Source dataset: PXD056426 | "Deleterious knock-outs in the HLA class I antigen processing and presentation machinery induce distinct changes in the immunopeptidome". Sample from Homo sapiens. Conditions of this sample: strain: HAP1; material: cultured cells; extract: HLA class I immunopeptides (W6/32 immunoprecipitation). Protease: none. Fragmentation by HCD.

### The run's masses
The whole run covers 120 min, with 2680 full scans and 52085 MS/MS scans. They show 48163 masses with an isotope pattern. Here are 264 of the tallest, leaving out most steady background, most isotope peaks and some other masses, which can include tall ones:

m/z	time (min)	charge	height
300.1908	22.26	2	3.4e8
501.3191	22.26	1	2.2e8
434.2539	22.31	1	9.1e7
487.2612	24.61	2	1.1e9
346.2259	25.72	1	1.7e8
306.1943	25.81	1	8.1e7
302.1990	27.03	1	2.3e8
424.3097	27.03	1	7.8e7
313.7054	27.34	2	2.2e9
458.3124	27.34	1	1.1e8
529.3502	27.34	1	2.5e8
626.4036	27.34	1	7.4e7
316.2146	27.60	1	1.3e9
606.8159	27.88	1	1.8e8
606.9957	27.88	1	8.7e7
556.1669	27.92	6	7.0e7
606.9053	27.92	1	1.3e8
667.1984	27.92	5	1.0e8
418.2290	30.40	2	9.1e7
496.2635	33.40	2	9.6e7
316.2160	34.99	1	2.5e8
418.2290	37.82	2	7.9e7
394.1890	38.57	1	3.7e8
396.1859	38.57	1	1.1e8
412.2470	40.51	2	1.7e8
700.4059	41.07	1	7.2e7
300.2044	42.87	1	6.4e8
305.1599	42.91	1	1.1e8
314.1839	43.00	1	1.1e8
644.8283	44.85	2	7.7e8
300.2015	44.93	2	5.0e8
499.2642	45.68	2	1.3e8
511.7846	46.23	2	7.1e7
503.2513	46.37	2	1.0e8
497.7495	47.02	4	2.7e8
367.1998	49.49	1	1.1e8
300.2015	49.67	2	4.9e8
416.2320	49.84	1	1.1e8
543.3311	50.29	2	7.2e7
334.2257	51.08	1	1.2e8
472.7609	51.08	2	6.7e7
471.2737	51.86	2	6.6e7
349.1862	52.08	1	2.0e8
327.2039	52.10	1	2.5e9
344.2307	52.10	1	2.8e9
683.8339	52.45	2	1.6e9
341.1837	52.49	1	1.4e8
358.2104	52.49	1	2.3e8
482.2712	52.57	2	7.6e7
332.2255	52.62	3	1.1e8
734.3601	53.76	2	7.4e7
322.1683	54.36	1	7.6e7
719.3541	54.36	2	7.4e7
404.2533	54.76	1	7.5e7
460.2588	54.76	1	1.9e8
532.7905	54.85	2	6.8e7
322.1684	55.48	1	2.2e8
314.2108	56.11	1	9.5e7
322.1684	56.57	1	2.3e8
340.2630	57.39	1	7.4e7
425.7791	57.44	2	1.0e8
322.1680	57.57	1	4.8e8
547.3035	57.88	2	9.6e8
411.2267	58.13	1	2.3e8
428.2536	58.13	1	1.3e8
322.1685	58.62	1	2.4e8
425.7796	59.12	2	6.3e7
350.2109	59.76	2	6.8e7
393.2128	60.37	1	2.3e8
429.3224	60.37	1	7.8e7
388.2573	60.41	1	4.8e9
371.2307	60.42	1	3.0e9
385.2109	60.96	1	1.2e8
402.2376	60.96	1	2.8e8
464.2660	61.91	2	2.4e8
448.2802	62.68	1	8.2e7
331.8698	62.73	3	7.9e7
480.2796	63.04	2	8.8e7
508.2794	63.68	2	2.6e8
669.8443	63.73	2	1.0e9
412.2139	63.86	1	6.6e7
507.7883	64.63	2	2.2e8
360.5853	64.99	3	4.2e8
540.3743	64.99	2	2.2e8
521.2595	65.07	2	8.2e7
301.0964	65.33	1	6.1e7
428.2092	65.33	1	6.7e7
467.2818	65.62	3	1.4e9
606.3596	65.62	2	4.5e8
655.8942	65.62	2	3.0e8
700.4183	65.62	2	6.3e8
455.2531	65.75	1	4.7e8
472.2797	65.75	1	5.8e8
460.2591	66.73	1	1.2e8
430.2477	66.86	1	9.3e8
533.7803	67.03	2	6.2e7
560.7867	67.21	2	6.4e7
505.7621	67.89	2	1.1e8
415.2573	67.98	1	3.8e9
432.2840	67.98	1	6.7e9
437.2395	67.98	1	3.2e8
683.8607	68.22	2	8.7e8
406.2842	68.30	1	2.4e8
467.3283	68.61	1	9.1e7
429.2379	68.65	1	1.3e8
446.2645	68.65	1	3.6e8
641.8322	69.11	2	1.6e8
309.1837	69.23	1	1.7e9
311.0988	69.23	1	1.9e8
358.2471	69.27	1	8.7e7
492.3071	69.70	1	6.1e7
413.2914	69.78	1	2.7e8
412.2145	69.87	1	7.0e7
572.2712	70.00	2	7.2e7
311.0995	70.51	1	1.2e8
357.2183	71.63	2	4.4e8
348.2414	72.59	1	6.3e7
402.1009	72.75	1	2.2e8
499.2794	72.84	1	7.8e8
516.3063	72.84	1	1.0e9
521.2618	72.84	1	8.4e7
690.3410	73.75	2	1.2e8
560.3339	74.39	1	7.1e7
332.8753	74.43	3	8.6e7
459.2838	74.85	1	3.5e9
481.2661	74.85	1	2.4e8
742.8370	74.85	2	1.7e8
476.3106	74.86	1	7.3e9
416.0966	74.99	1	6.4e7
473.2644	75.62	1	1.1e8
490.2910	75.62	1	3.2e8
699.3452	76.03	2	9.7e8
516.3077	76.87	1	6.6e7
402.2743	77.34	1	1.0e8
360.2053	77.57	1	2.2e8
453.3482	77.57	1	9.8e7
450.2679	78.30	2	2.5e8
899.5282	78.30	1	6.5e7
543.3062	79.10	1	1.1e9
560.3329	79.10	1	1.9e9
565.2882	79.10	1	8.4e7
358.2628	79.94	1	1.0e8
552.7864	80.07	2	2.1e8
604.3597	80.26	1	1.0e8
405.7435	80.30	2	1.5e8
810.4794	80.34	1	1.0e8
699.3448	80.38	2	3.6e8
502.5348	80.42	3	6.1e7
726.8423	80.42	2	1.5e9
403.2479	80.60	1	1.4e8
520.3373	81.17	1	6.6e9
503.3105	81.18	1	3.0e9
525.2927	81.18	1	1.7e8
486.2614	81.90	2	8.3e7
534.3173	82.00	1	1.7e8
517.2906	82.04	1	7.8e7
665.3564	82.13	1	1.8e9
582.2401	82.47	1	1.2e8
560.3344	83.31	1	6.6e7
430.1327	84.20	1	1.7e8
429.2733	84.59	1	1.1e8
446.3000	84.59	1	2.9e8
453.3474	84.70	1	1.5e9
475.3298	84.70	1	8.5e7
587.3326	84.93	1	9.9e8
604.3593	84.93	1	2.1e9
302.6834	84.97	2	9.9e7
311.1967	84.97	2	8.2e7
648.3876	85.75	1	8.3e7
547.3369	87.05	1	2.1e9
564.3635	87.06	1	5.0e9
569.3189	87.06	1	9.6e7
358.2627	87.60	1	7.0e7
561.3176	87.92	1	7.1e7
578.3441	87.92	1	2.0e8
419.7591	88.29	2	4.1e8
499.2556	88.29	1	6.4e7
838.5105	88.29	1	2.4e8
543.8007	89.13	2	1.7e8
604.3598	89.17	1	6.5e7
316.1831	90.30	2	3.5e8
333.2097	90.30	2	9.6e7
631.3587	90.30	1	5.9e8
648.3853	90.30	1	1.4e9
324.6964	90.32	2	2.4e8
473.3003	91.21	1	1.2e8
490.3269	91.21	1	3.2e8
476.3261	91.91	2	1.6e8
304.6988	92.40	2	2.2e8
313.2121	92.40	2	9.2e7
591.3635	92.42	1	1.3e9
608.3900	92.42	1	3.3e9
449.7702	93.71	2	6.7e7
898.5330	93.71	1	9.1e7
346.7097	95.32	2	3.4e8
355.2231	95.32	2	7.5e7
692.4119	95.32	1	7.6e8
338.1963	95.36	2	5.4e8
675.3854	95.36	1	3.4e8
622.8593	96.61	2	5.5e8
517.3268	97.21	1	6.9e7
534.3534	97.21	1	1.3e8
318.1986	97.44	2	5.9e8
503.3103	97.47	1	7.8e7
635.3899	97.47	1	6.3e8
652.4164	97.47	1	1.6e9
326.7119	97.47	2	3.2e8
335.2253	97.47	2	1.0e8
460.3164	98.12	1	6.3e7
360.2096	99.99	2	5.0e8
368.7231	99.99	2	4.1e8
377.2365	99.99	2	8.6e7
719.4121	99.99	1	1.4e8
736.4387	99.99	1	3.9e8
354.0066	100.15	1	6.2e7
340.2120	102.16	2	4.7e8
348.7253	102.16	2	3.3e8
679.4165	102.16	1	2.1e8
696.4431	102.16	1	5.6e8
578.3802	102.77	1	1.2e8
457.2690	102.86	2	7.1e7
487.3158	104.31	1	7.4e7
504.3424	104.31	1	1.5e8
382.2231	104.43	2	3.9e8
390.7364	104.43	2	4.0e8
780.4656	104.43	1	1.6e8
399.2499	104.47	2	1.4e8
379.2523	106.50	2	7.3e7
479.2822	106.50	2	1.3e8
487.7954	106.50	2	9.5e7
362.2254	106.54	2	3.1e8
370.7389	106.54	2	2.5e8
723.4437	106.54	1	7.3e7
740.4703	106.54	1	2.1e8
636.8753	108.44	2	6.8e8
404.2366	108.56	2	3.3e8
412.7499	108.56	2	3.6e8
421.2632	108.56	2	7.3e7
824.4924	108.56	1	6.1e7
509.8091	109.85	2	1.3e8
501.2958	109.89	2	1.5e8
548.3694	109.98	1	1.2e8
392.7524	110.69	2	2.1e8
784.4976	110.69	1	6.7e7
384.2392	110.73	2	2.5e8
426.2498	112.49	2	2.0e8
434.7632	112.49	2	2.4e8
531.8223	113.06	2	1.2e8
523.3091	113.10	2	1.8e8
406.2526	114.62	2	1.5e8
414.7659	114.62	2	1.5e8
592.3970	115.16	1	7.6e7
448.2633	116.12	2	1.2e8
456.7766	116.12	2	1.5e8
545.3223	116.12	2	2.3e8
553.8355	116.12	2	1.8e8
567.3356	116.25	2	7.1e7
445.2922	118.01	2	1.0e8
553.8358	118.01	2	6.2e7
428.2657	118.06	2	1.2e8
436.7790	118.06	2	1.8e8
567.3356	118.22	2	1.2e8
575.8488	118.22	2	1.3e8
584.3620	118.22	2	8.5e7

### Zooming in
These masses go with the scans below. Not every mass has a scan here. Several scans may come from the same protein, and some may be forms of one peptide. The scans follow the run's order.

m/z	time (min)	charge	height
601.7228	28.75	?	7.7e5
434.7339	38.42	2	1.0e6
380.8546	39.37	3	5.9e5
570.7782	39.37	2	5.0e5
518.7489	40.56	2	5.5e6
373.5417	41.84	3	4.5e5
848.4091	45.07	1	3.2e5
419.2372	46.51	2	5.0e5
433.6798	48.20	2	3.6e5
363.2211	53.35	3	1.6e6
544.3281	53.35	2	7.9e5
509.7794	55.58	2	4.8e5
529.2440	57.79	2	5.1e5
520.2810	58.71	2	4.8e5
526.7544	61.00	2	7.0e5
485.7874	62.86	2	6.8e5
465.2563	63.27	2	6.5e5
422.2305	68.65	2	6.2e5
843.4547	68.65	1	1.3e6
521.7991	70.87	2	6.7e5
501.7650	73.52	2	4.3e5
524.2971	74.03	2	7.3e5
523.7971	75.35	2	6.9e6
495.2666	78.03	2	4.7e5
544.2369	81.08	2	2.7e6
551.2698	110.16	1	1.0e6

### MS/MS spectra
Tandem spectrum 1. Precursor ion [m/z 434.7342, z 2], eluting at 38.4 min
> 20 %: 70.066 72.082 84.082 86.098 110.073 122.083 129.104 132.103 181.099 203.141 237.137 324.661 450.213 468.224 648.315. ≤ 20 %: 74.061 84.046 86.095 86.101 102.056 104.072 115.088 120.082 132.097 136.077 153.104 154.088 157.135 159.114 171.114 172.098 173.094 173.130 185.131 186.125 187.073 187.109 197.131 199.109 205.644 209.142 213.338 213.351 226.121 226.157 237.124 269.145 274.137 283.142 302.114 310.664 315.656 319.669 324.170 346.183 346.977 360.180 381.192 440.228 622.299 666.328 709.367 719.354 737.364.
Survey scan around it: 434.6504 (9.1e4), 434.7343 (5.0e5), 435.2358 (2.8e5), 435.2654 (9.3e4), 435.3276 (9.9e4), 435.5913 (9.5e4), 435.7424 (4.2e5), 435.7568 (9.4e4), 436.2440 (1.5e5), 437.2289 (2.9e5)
Likeliest peptide: HVSGSPTAL, probability 99%
Source protein: Transcriptional regulator QRICH1 (QRICH1, Q2TAL8)
Fragment annotation: L/I immonium = 86.098 | y1 = 132.103 | P immonium = 70.066 | b5 = 468.224 | y2 = 203.141 | b2 = 237.137 | b7-18 = 648.315 | b7-18^2+ = 324.661 | V immonium = 72.082 | b5-18 = 450.213 | H immonium = 110.073 | internal PT-18 = 181.099 | a2 = 209.142 | b7 = 666.328 | internal TA = 173.094 | b6^2+ = 283.142 | b8-18^2+ = 360.180 | internal PT-28 = 171.114 | b8 = 737.364 | T immonium = 74.061 | internal VS-28 = 159.114 | b4 = 381.192 | b8-18 = 719.354 | internal PT = 199.109 | a5 = 440.228 | y2-18 = 185.131 | internal VS = 187.109 | b6-18^2+ = 274.137 | b3 = 324.170 | a8 = 709.367

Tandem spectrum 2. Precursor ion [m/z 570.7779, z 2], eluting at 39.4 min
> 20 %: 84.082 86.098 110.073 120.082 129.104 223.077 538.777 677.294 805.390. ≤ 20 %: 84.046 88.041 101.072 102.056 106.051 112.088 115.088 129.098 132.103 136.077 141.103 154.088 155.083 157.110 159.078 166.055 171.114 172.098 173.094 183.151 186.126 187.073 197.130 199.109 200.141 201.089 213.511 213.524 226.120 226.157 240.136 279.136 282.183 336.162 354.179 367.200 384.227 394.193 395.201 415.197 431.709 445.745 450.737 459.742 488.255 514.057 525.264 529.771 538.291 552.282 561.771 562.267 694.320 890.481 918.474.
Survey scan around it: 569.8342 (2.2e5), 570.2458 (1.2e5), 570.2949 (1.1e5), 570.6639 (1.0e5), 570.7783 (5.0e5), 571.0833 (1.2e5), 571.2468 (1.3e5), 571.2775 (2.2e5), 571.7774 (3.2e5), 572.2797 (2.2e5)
Likeliest peptide: REEFDKIGM[Oxidation], probability 99%
Source protein: Cleavage and polyadenylation specificity factor subunit 5 (NUDT21, O43809)
Fragment annotation: K-17 immonium = 84.082 | precursor-64^2+ = 538.777 | L/I immonium = 86.098 | y2 = 223.077 | b5 = 677.294 | b6 = 805.390 | F immonium = 120.082 | y1 = 166.055 | b7^2+ = 459.742 | y2-64 = 159.078 | b7-18^2+ = 450.737 | b4 = 562.267 | b8^2+ = 488.255 | E-18 immonium = 84.046 | E immonium = 102.056 | b7 = 918.474 | precursor-18^2+ = 561.771 | a7 = 890.481 | D immonium = 88.041 | b3 = 415.197 | b6-18^2+ = 394.193 | y3 = 336.162 | R-17 immonium = 112.088

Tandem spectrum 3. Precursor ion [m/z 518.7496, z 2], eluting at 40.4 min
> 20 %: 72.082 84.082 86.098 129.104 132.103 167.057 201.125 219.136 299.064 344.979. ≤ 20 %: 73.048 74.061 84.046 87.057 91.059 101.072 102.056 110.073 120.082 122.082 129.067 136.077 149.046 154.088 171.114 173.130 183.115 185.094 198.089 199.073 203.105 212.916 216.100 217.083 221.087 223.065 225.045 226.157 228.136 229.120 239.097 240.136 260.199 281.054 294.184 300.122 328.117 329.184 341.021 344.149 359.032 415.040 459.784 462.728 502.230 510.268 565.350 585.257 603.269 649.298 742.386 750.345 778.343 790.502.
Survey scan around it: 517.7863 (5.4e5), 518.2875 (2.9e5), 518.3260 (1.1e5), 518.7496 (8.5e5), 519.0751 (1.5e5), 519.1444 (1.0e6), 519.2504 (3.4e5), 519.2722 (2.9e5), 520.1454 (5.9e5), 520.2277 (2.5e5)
Likeliest peptide: VEDTTGSQSL, probability 99%
Source protein: DNA mismatch repair protein Msh2 (MSH2, P43246)
Fragment annotation: V immonium = 72.082 | L/I immonium = 86.098 | y1 = 132.103 | y2 = 219.136 | a2 = 201.125 | b2 = 229.120 | Q immonium = 101.072 | E-18 immonium = 84.046 | E immonium = 102.056 | b3 = 344.149 | y3-18 = 329.184 | b6 = 603.269 | T immonium = 74.061 | b6-18 = 585.257

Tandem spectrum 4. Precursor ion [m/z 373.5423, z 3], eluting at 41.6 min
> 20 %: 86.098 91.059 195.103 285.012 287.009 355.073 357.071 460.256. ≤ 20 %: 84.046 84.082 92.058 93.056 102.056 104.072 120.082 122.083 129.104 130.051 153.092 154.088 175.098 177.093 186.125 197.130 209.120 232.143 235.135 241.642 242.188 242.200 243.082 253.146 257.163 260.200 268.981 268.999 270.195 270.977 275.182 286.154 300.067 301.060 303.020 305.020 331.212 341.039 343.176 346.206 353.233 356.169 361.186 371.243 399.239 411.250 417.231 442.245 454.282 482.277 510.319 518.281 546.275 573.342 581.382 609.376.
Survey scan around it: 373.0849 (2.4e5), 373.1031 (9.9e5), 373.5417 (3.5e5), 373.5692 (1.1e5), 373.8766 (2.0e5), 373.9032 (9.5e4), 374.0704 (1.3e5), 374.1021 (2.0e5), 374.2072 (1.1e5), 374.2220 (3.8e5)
Likeliest peptide: RIM[Oxidation]ELEGRV, probability 99%
Source protein: Golgi membrane protein 1 (GOLM1, Q8NBJ4)
Fragment annotation: L/I immonium = 86.098 | y4 = 460.256 | b4 = 546.275 | y3 = 331.212 | E immonium = 102.056 | b2 = 270.195 | b3 = 417.231 | b3^2+ = 209.120 | E-18 immonium = 84.046 | y4-18 = 442.245 | a4 = 518.281 | b4-64 = 482.277 | y5 = 573.342 | a2 = 242.200 | b3-64 = 353.233 | y2-17 = 257.163

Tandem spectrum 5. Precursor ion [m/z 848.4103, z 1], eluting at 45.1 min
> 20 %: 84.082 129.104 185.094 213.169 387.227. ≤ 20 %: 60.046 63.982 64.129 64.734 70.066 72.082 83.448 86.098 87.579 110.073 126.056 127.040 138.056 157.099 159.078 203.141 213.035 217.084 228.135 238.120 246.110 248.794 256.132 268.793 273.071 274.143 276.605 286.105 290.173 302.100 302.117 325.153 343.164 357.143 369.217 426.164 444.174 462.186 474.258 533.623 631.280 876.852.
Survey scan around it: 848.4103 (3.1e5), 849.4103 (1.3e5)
Likeliest peptide: SESASPSAL, probability 98%
Source protein: RAF proto-oncogene serine/threonine-protein kinase (RAF1, P04049)
Fragment annotation: y4 = 387.227 | P immonium = 70.066 | internal ASP = 256.132 | y5 = 474.258 | internal ASP-18 = 238.120 | b2 = 217.084 | b4-18 = 357.143 | y2 = 203.141 | internal SASP = 343.164 | b5-18 = 444.174 | internal SAS = 246.110 | y3 = 290.173 | b5 = 462.186 | y4-18 = 369.217 | a1 = 60.046 | L/I immonium = 86.098

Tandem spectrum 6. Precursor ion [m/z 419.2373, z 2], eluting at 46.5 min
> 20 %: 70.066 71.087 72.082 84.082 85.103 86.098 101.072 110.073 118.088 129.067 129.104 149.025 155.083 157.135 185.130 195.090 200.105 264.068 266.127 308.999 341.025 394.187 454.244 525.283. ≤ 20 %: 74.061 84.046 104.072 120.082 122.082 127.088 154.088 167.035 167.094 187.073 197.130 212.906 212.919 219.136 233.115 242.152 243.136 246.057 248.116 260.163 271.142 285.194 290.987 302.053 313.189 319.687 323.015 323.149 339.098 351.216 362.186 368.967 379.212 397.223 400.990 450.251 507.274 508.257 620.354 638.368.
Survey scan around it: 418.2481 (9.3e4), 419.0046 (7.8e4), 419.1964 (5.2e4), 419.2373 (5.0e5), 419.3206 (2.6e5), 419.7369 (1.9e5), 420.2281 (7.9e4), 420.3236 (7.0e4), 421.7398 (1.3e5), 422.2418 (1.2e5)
Likeliest peptide: GAALAGHQL, probability 99%
Source protein: DNA-dependent protein kinase catalytic subunit (PRKDC, P78527)
Fragment annotation: b3 = 200.105 | L/I immonium = 86.098 | b2 = 129.067 | a2 = 101.072 | y5 = 525.283 | internal AGH = 266.127 | H immonium = 110.073 | internal AGHQ = 394.187 | y4 = 454.244 | y3 = 397.223 | internal GHQ = 323.149 | y2 = 260.163 | a4 = 285.194 | y6 = 638.368 | y2-18 = 242.152 | y3-18 = 379.212 | y2-17 = 243.136 | y5-17 = 508.257 | b4 = 313.189 | y6^2+ = 319.687 | Q-17 immonium = 84.046

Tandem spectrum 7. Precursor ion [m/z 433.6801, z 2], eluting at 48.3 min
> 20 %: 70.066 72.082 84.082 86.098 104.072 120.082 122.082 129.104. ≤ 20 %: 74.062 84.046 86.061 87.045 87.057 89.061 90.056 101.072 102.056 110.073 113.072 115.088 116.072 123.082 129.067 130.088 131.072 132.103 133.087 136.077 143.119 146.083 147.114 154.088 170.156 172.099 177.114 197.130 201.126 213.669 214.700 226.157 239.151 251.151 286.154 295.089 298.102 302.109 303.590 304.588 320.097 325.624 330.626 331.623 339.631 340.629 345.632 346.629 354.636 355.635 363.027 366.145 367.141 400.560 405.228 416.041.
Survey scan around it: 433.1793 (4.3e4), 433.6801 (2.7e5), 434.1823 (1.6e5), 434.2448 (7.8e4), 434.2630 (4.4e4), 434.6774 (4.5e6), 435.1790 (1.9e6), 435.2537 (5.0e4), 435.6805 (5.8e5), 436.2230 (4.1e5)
Likeliest peptide: unassigned

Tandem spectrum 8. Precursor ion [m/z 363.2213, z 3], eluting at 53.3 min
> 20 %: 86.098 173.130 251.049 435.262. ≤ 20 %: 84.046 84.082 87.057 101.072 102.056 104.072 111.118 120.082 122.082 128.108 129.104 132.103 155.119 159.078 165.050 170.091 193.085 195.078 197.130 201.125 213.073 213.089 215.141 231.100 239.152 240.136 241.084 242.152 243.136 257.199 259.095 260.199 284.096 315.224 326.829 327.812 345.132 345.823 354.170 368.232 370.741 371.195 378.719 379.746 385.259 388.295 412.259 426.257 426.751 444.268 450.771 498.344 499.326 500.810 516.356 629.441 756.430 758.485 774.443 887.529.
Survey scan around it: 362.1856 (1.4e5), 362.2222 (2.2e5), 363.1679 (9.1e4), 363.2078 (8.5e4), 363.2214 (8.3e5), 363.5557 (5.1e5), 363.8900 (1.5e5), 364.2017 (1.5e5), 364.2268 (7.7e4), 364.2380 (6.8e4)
Likeliest peptide: SLEEIQKKL, probability 99%
Source protein: Stathmin (STMN1, P16949) (or a close relative)
Fragment annotation: a2 = 173.130 | L/I immonium = 86.098 | y7-18^2+ = 435.262 | y7^2+ = 444.268 | b2 = 201.125 | internal EE = 259.095 | y1 = 132.103 | internal LE-28 = 215.141 | E immonium = 102.056 | y3 = 388.295 | y2 = 260.199 | K-17 immonium = 84.082 | E-18 immonium = 84.046 | internal KK = 257.199 | internal EE-28 = 231.100 | y4 = 516.356 | internal LE = 243.136 | internal EE-18 = 241.084 | internal IQ = 242.152 | y5 = 629.441 | Q immonium = 101.072 | y6-18^2+ = 370.741 | y5^2+ = 315.224 | y8^2+ = 500.810 | y4-18 = 498.344 | y4-17 = 499.326 | y6 = 758.485 | y6^2+ = 379.746 | internal QKK = 385.259 | y7 = 887.529 | internal EIQ = 371.195

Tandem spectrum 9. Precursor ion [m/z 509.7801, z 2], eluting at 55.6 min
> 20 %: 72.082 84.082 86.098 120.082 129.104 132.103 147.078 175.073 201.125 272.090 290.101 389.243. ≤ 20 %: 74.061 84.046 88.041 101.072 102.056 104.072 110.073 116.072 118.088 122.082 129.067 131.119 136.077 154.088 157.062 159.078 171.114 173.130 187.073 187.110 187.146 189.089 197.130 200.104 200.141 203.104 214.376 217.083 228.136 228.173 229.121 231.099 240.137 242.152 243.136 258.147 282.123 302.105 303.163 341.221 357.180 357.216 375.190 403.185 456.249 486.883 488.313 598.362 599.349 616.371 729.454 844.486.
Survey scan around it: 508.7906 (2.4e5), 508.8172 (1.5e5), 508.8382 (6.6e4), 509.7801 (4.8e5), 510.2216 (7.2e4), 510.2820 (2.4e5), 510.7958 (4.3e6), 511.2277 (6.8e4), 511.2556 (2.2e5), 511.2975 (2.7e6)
Likeliest peptide: SSDIQVKEL, probability 99%
Source protein: Stathmin (STMN1, P16949)
Fragment annotation: L/I immonium = 86.098 | K-17 immonium = 84.082 | V immonium = 72.082 | b3 = 290.101 | a2 = 147.078 | b3-18 = 272.090 | internal DI-28 = 201.125 | y3 = 389.243 | y1 = 132.103 | b2 = 175.073 | y2-18 = 243.136 | E immonium = 102.056 | internal DIQ = 357.180 | E-18 immonium = 84.046 | b2-18 = 157.062 | internal KE-18 = 240.137 | internal IQ = 242.152 | internal QV-28 = 200.141 | internal VK = 228.173 | Q immonium = 101.072 | y4 = 488.313 | internal DI = 229.121 | y5-18 = 598.362 | y5 = 616.371 | a4 = 375.190 | y5-17 = 599.349 | b4 = 403.185 | y7 = 844.486 | internal IQV = 341.221 | internal DIQV = 456.249 | D immonium = 88.041 | internal QV = 228.136 | internal VKE = 357.216 | internal KE = 258.147 | y6 = 729.454

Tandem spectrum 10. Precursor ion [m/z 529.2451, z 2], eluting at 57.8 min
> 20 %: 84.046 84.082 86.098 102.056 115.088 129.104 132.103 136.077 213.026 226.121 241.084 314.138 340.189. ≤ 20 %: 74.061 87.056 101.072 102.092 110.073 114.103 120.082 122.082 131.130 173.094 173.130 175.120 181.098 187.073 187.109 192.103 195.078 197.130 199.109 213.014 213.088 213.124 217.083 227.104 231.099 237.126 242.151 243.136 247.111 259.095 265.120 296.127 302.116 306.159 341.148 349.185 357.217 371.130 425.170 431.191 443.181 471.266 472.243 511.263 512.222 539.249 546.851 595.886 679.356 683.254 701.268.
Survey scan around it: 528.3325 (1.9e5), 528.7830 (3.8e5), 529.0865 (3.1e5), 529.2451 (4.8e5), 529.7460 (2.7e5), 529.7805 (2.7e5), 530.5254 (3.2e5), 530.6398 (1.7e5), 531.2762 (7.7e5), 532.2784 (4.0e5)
Likeliest peptide: EEEPTDPQL, probability 99%
Source protein: Pre-B-cell leukemia transcription factor 1 (PBX1, P40424)
Fragment annotation: L/I immonium = 86.098 | internal PTD = 314.138 | a1 = 102.056 | y1 = 132.103 | E-18 immonium = 84.046 | b2-18 = 241.084 | y3-17 = 340.189 | y3 = 357.217 | internal PTD-18 = 296.127 | Q immonium = 101.072 | b2 = 259.095 | a2 = 231.099 | y2-17 = 243.136 | y2-18 = 242.151 | T immonium = 74.061 | b6-18 = 683.254 | b6 = 701.268 | y4 = 472.243 | internal DPQ = 341.148 | internal EPTD = 443.181 | internal PTDPQ = 539.249

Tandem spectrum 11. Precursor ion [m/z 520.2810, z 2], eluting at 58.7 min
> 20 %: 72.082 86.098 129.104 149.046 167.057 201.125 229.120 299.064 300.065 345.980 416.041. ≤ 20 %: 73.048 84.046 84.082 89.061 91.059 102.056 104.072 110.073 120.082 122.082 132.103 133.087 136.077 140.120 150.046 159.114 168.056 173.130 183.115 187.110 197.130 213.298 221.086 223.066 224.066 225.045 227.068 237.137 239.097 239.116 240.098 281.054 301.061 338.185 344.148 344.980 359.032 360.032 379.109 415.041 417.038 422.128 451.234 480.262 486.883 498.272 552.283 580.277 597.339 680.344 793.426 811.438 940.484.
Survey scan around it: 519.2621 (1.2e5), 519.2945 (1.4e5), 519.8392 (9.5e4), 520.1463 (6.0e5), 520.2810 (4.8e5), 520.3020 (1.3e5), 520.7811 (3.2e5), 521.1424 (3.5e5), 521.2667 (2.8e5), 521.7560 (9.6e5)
Likeliest peptide: VEDVVHTQL, probability 99%
Source protein: Transcription initiation protein SPT3 homolog (SUPT3H, O75486)
Fragment annotation: V immonium = 72.082 | a2 = 201.125 | L/I immonium = 86.098 | b2 = 229.120 | H immonium = 110.073 | E immonium = 102.056 | y4 = 498.272 | y7 = 811.438 | b3 = 344.148 | internal DVVH = 451.234 | E-18 immonium = 84.046 | y4-18 = 480.262 | y8 = 940.484 | y1 = 132.103 | internal VHT = 338.185 | y7-18 = 793.426 | y5 = 597.339

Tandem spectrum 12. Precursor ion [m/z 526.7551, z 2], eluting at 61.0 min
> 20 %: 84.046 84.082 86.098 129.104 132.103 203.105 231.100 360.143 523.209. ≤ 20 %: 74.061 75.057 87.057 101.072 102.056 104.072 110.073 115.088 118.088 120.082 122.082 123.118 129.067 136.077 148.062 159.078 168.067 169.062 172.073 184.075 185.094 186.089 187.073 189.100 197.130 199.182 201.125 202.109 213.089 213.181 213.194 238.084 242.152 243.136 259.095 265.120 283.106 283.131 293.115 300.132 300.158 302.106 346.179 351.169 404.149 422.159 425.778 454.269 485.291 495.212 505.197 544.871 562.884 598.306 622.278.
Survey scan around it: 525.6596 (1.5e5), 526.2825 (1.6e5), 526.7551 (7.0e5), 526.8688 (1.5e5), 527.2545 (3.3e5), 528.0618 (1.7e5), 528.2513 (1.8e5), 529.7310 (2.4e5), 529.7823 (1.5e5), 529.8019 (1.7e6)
Likeliest peptide: TEEYVNGQL, probability 99%
Source protein: U6 snRNA-associated Sm-like protein LSm6 (LSM6, P62312)
Fragment annotation: L/I immonium = 86.098 | b2 = 231.100 | y1 = 132.103 | b3 = 360.143 | a2 = 203.105 | E-18 immonium = 84.046 | b4 = 523.209 | internal GQ = 186.089 | y2-17 = 243.136 | Y immonium = 136.077 | internal NG = 172.073 | Q immonium = 101.072 | y3-17 = 300.158 | E immonium = 102.056 | N immonium = 87.057 | y2-18 = 242.152 | a1 = 74.061 | internal EY = 293.115 | internal NGQ = 300.132 | b2-18 = 213.089 | internal EE = 259.095 | b4-18 = 505.197 | internal EY-28 = 265.120 | b5 = 622.278 | internal EEY = 422.159 | a4 = 495.212 | internal EEY-18 = 404.149

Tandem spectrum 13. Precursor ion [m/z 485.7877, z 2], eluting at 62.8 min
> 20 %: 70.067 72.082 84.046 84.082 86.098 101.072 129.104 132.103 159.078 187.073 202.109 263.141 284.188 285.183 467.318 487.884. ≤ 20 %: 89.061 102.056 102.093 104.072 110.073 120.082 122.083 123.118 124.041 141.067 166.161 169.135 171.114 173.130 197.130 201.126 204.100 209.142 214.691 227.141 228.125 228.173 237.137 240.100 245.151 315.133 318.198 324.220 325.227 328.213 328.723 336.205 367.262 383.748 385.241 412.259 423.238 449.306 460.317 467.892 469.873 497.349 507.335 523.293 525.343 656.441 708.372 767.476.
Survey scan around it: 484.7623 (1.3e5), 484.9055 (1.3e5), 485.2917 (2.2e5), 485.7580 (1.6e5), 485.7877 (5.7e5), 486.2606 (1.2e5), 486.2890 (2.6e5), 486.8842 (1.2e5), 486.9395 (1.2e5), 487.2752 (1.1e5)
Likeliest peptide: GEQPVKSLL, probability 98%
Source protein: Phosphoribosylformylglycinamidine synthase (PFAS, O15067)
Fragment annotation: Q immonium = 101.072 | L/I immonium = 86.098 | P immonium = 70.067 | b2 = 187.073 | y1 = 132.103 | a2 = 159.078 | K-17 immonium = 84.082 | V immonium = 72.082 | E-18 immonium = 84.046 | y7-18^2+ = 383.748 | y6 = 656.441 | y4 = 460.317 | internal PVK = 325.227 | internal PVKS = 412.259 | internal PVKSL = 525.343 | b3 = 315.133 | E immonium = 102.056 | b7-18 = 708.372 | y7-17 = 767.476 | y6^2+ = 328.723

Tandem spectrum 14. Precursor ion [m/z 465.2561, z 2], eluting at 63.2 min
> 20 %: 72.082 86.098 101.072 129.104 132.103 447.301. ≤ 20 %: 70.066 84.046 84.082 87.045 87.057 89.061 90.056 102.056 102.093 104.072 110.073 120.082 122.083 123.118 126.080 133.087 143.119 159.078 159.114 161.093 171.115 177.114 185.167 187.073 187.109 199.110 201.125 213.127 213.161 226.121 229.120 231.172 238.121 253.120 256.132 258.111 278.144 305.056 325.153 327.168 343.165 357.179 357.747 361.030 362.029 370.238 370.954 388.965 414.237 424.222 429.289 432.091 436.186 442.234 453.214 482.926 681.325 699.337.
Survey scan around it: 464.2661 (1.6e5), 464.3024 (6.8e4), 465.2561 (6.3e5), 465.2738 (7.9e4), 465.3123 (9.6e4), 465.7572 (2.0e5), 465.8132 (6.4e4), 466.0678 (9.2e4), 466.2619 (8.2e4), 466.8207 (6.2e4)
Likeliest peptide: VEQPTGSVL, probability 98%
Source protein: RAF proto-oncogene serine/threonine-protein kinase (RAF1, P04049)
Fragment annotation: V immonium = 72.082 | L/I immonium = 86.098 | y1 = 132.103 | Q immonium = 101.072 | P immonium = 70.066 | a2 = 201.125 | b2 = 229.120 | y2 = 231.172 | b3 = 357.179 | E immonium = 102.056 | b7-18 = 681.325 | E-18 immonium = 84.046 | internal QP = 226.121 | internal PT-28 = 171.115 | internal PTGS = 343.165 | b7 = 699.337 | internal PT = 199.110 | internal PTG = 256.132 | internal SV = 187.109 | y2-18 = 213.161 | internal SV-28 = 159.114 | internal TG = 159.078 | internal PTGSV = 442.234 | internal EQ = 258.111 | internal QPT = 327.168 | internal PTG-18 = 238.121

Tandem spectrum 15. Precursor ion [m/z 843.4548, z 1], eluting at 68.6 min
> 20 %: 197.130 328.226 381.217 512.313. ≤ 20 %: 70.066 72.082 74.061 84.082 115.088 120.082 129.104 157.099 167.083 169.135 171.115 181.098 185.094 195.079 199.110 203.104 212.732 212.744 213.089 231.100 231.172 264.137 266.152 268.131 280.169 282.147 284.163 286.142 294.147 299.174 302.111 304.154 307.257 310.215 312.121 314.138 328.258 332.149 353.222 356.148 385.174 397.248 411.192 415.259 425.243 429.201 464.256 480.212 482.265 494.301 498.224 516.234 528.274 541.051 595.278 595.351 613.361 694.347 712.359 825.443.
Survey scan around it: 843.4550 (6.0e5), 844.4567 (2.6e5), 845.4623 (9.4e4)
Likeliest peptide: TETPSPVL, probability 99%
Source protein: Cdc42 effector protein 3 (CDC42EP3, Q9UKI2)
Fragment annotation: y3 = 328.226 | y5 = 512.313 | internal PV = 197.130 | internal PSPV = 381.217 | b3 = 332.149 | b2 = 231.100 | internal PV-28 = 169.135 | y4 = 415.259 | P immonium = 70.066 | internal PS = 185.094 | b5-18 = 498.224 | internal TPS = 286.142 | internal PSP-18 = 264.137 | internal TP = 199.110 | y6 = 613.361 | y5-18 = 494.301 | internal TPS-18 = 268.131 | internal SPV = 284.163 | b5 = 516.234 | internal PSP = 282.147 | V immonium = 72.082 | y2 = 231.172 | internal SPV-18 = 266.152 | y6-18 = 595.351 | a1 = 74.061 | a2 = 203.104 | internal PS-18 = 167.083 | internal PS-28 = 157.099 | internal TP-18 = 181.098 | b7 = 712.359 | y3-18 = 310.215 | b7-18 = 694.347 | y4-18 = 397.248 | b4 = 429.201 | b4-18 = 411.192 | b6-18 = 595.278 | precursor-18 = 825.443 | internal TP-28 = 171.115 | a3 = 304.154

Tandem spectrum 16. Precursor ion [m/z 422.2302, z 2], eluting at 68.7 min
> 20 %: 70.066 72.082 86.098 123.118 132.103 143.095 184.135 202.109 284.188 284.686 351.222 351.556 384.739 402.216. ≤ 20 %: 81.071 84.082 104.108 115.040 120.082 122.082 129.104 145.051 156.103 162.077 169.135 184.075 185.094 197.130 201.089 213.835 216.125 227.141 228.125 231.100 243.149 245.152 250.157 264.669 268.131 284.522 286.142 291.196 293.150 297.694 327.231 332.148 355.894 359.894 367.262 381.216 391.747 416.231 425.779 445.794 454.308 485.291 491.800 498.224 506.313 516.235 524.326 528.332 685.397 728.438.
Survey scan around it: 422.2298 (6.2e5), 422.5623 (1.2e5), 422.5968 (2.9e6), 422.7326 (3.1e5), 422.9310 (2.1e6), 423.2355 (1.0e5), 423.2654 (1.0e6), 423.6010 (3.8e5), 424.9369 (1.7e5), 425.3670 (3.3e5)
The same neutral mass as scan 15, at another charge and at about the same time. Recurring here: that scan's b2, b3 and b5.
Likeliest peptide: TETPSPVL, probability 98%
Source protein: Cdc42 effector protein 3 (CDC42EP3, Q9UKI2)
Fragment annotation: P immonium = 70.066 | L/I immonium = 86.098 | y1 = 132.103 | V immonium = 72.082 | b5-18 = 498.224 | b3 = 332.148 | b5 = 516.235 | b2 = 231.100

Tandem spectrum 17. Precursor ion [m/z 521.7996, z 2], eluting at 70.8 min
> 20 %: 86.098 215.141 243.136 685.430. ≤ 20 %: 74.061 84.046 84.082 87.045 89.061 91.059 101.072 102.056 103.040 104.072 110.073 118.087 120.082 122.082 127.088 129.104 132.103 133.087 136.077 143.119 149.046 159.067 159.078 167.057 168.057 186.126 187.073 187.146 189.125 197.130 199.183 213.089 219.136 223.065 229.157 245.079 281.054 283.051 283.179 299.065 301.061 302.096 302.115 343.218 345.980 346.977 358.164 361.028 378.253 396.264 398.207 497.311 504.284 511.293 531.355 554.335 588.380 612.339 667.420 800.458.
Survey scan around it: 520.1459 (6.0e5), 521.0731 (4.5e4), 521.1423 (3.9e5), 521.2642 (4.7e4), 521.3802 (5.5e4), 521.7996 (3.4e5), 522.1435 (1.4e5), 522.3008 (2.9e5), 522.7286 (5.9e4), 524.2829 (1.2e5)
Likeliest peptide: IEDPGKLTGL, probability 99%
Source protein: Protein Aster-C (GRAMD1C, Q8IYS0)
Fragment annotation: L/I immonium = 86.098 | a2 = 215.141 | y7 = 685.430 | b2 = 243.136 | internal PGK = 283.179 | internal PGKL = 396.264 | y1 = 132.103 | y7^2+ = 343.218 | K-17 immonium = 84.082 | b3 = 358.164 | E immonium = 102.056 | y8 = 800.458 | internal PGKLT = 497.311 | internal DPGK = 398.207 | y6 = 588.380 | y2 = 189.125 | y7-18 = 667.420 | internal GK = 186.126 | internal TG = 159.078 | internal DP = 213.089 | internal PGKLTG = 554.335 | E-18 immonium = 84.046 | y5 = 531.355 | internal ED = 245.079 | T immonium = 74.061

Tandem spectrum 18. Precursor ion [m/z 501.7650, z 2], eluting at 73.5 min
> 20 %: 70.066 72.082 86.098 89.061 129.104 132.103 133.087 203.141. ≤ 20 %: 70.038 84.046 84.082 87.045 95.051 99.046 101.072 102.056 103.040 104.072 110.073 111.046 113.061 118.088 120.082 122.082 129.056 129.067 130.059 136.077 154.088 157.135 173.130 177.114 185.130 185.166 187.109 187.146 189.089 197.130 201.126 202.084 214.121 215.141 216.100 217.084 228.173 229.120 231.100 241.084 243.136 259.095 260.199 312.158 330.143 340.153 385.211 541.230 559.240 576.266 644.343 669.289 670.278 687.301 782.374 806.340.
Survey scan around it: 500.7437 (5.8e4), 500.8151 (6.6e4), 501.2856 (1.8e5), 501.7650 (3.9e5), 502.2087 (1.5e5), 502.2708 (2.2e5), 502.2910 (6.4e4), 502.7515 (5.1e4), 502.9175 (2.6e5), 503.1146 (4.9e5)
Likeliest peptide: EEVNSQIAL, probability 99%
Source protein: U11/U12 small nuclear ribonucleoprotein 25 kDa protein (SNRNP25, Q9BV90)
Fragment annotation: L/I immonium = 86.098 | V immonium = 72.082 | y1 = 132.103 | y2 = 203.141 | E-18 immonium = 84.046 | b2 = 259.095 | y2-18 = 185.130 | a1 = 102.056 | internal VN = 214.121 | b2-18 = 241.084 | b3-18 = 340.153 | internal NSQ = 330.143 | internal SQ = 216.100 | a2 = 231.100 | b6 = 687.301 | Q immonium = 101.072 | internal NS = 202.084 | b6-17 = 670.278 | b5-18 = 541.230 | b6-18 = 669.289 | b5 = 559.240 | internal EV = 229.120 | internal EV-28 = 201.126 | b7-18 = 782.374

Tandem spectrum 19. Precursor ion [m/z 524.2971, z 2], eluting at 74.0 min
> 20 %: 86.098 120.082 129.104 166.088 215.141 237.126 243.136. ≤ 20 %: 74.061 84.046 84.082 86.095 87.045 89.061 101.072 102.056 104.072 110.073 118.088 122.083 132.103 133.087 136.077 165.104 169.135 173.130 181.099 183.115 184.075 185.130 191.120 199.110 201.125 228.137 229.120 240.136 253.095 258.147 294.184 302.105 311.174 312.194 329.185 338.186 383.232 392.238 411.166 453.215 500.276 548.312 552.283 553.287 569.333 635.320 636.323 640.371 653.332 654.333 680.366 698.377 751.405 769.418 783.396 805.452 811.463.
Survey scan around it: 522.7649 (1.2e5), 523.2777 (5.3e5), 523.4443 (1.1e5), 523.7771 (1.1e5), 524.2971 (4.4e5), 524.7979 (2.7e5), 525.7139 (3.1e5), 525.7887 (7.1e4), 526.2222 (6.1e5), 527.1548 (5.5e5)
Likeliest peptide: LEEKPTIAF, probability 99%
Source protein: Forkhead box protein K1 (FOXK1, P85037)
Fragment annotation: L/I immonium = 86.098 | F immonium = 120.082 | y1 = 166.088 | a2 = 215.141 | y2 = 237.126 | b2 = 243.136 | E-18 immonium = 84.046 | K-17 immonium = 84.082 | b6 = 698.377 | internal PTIA = 383.232 | y5 = 548.312 | internal EK-18 = 240.136 | E immonium = 102.056 | internal PTI-18 = 294.184 | b7 = 811.463 | internal PTI = 312.194 | internal PT = 199.110 | internal EK = 258.147 | y7 = 805.452 | b6-18 = 680.366 | T immonium = 74.061 | internal IA = 185.130 | internal PT-18 = 181.099 | b4 = 500.276

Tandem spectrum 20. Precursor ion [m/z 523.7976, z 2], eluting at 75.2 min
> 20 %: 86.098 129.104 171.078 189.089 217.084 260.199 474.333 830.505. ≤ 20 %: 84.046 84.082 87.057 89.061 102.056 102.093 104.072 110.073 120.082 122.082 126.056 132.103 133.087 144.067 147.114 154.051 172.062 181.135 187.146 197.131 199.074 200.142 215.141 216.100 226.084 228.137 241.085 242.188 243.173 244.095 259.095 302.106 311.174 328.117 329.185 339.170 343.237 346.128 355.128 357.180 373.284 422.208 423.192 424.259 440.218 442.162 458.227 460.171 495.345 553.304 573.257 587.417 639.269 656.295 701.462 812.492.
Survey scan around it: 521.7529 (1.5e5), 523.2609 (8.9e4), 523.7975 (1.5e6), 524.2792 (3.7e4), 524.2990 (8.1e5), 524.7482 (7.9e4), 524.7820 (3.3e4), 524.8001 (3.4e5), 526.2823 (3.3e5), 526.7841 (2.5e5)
Likeliest peptide: SEENITIKL, probability 99%
Source protein: DNA mismatch repair protein Msh2 (MSH2, P43246)
Fragment annotation: a2 = 189.089 | b2 = 217.084 | y2 = 260.199 | L/I immonium = 86.098 | y4 = 474.333 | y7 = 830.505 | K-17 immonium = 84.082 | y1 = 132.103 | y2-18 = 242.188 | internal EN = 244.095 | y3 = 373.284 | internal NIT-18 = 311.174 | E immonium = 102.056 | y6 = 701.462 | y2-17 = 243.173 | b3 = 346.128 | internal ENIT = 458.227 | b4 = 460.171 | b2-18 = 199.074 | y5 = 587.417 | internal NI = 228.137 | internal ENI = 357.180 | internal NIT = 329.185 | E-18 immonium = 84.046 | internal IT-28 = 187.146 | internal IT = 215.141 | b5 = 573.257 | internal EN-18 = 226.084 | internal NI-28 = 200.142 | y7-18 = 812.492 | internal EE-18 = 241.085 | b3-18 = 328.117 | b4-18 = 442.162 | internal ENI-18 = 339.170 | internal EE = 259.095 | internal TIK = 343.237 | internal IT-18 = 197.131 | b6-18 = 656.295 | N immonium = 87.057 | internal EN-28 = 216.100

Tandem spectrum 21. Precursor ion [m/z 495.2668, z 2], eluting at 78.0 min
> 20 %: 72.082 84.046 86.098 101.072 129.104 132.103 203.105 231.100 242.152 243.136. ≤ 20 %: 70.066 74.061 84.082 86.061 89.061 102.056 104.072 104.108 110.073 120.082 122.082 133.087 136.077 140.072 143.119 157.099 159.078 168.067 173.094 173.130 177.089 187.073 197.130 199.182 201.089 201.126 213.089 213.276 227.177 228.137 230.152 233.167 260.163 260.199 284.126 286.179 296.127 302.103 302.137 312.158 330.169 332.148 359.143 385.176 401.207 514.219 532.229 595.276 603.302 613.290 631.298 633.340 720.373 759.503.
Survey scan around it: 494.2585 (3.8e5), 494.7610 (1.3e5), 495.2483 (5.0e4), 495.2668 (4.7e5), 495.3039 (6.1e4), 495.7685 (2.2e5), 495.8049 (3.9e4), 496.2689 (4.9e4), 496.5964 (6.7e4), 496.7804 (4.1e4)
Likeliest peptide: TEATEVVQL, probability 99%
Source protein: Fanconi anemia group D2 protein (FANCD2, Q9BXW9)
Fragment annotation: L/I immonium = 86.098 | V immonium = 72.082 | b2 = 231.100 | y2-18 = 242.152 | Q immonium = 101.072 | y1 = 132.103 | a2 = 203.105 | y2-17 = 243.136 | E-18 immonium = 84.046 | b6-18 = 613.290 | b3 = 302.137 | b6 = 631.298 | y2 = 260.163 | b5-18 = 514.219 | b5 = 532.229 | E immonium = 102.056 | a1 = 74.061 | internal VQ = 228.137 | internal ATEV = 401.207 | b3-18 = 284.126 | internal AT = 173.094 | internal TEV = 330.169 | internal EA = 201.089 | b4-18 = 385.176 | b2-18 = 213.089 | a6 = 603.302 | internal TEV-18 = 312.158

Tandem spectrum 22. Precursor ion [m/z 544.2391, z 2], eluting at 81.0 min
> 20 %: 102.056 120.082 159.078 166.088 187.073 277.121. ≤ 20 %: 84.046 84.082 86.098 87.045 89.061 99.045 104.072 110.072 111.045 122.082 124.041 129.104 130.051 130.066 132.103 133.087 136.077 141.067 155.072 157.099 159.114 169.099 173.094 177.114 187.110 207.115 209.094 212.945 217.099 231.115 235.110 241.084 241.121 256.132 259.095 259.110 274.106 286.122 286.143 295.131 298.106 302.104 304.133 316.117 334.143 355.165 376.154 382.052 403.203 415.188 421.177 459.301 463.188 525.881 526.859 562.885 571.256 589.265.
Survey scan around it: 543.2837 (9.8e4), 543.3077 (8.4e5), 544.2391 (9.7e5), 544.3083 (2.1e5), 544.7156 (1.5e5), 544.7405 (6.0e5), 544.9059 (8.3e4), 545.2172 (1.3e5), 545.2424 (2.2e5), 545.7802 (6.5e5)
Likeliest peptide: GEFSSVGEEF, probability 99%
Source protein: Spartin (SPART, Q8N0X7)
Fragment annotation: F immonium = 120.082 | y1 = 166.088 | b2 = 187.073 | y2-18 = 277.121 | a2 = 159.078 | E immonium = 102.056 | internal GEE = 316.117 | E-18 immonium = 84.046 | internal VG-28 = 129.104 | y2 = 295.131 | internal FS = 235.110 | b3 = 334.143 | internal GEE-18 = 298.106 | internal VGE = 286.143 | internal EE = 259.095 | internal SV = 187.110 | internal SV-18 = 169.099 | y4-18 = 463.188 | internal VG = 157.099 | b4 = 421.177 | internal VGEE = 415.188 | internal FS-18 = 217.099 | internal EE-18 = 241.084 | internal SV-28 = 159.114 | internal FS-28 = 207.115 | b6-18 = 589.265

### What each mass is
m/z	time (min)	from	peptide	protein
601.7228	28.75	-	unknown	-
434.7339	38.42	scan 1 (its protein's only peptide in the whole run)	HVSGSPTAL	QRICH1 (rests on one peptide)
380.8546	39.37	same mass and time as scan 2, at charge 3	REEFDKIGM[Oxidation]	NUDT21
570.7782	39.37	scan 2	REEFDKIGM[Oxidation]	NUDT21
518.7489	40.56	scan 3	VEDTTGSQSL	MSH2
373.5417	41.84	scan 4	RIM[Oxidation]ELEGRV	GOLM1
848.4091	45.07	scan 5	SESASPSAL	RAF1
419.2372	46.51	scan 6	GAALAGHQL	PRKDC
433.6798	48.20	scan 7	unknown	-
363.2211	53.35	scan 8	SLEEIQKKL	STMN1 (or a close relative)
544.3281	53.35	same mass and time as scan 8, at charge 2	SLEEIQKKL	STMN1 (or a close relative)
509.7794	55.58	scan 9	SSDIQVKEL	STMN1
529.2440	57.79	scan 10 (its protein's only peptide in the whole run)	EEEPTDPQL	PBX1 (rests on one peptide)
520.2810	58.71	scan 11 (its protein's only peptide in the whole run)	VEDVVHTQL	SUPT3H (rests on one peptide)
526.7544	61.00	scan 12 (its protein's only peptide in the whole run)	TEEYVNGQL	LSM6 (rests on one peptide)
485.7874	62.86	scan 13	GEQPVKSLL	PFAS
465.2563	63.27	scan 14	VEQPTGSVL	RAF1
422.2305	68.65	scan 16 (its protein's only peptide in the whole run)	TETPSPVL	CDC42EP3 (rests on one peptide)
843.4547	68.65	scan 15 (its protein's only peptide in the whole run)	TETPSPVL	CDC42EP3 (rests on one peptide)
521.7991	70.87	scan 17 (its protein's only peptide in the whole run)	IEDPGKLTGL	GRAMD1C (rests on one peptide)
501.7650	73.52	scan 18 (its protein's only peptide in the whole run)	EEVNSQIAL	SNRNP25 (rests on one peptide)
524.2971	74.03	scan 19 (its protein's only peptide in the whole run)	LEEKPTIAF	FOXK1 (rests on one peptide)
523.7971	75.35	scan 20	SEENITIKL	MSH2
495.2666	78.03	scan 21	TEATEVVQL	FANCD2
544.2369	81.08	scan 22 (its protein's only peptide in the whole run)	GEFSSVGEEF	SPART (rests on one peptide)
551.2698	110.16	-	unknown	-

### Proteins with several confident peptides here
- Scans 3 and 20: 2 peptides of DNA mismatch repair protein Msh2 (MSH2, P43246). These scans cover residues 317-326 and 900-908 of its 934 residues.
- Scans 5 and 14: 2 peptides of RAF proto-oncogene serine/threonine-protein kinase (RAF1, P04049). These scans cover residues 285-293 and 502-510 of its 648 residues.
- Scans 8 and 9: 2 peptides of Stathmin (STMN1, P16949). These scans cover residues 3-11 and 46-54 of its 149 residues. 1 of the peptides could also come from a close relative.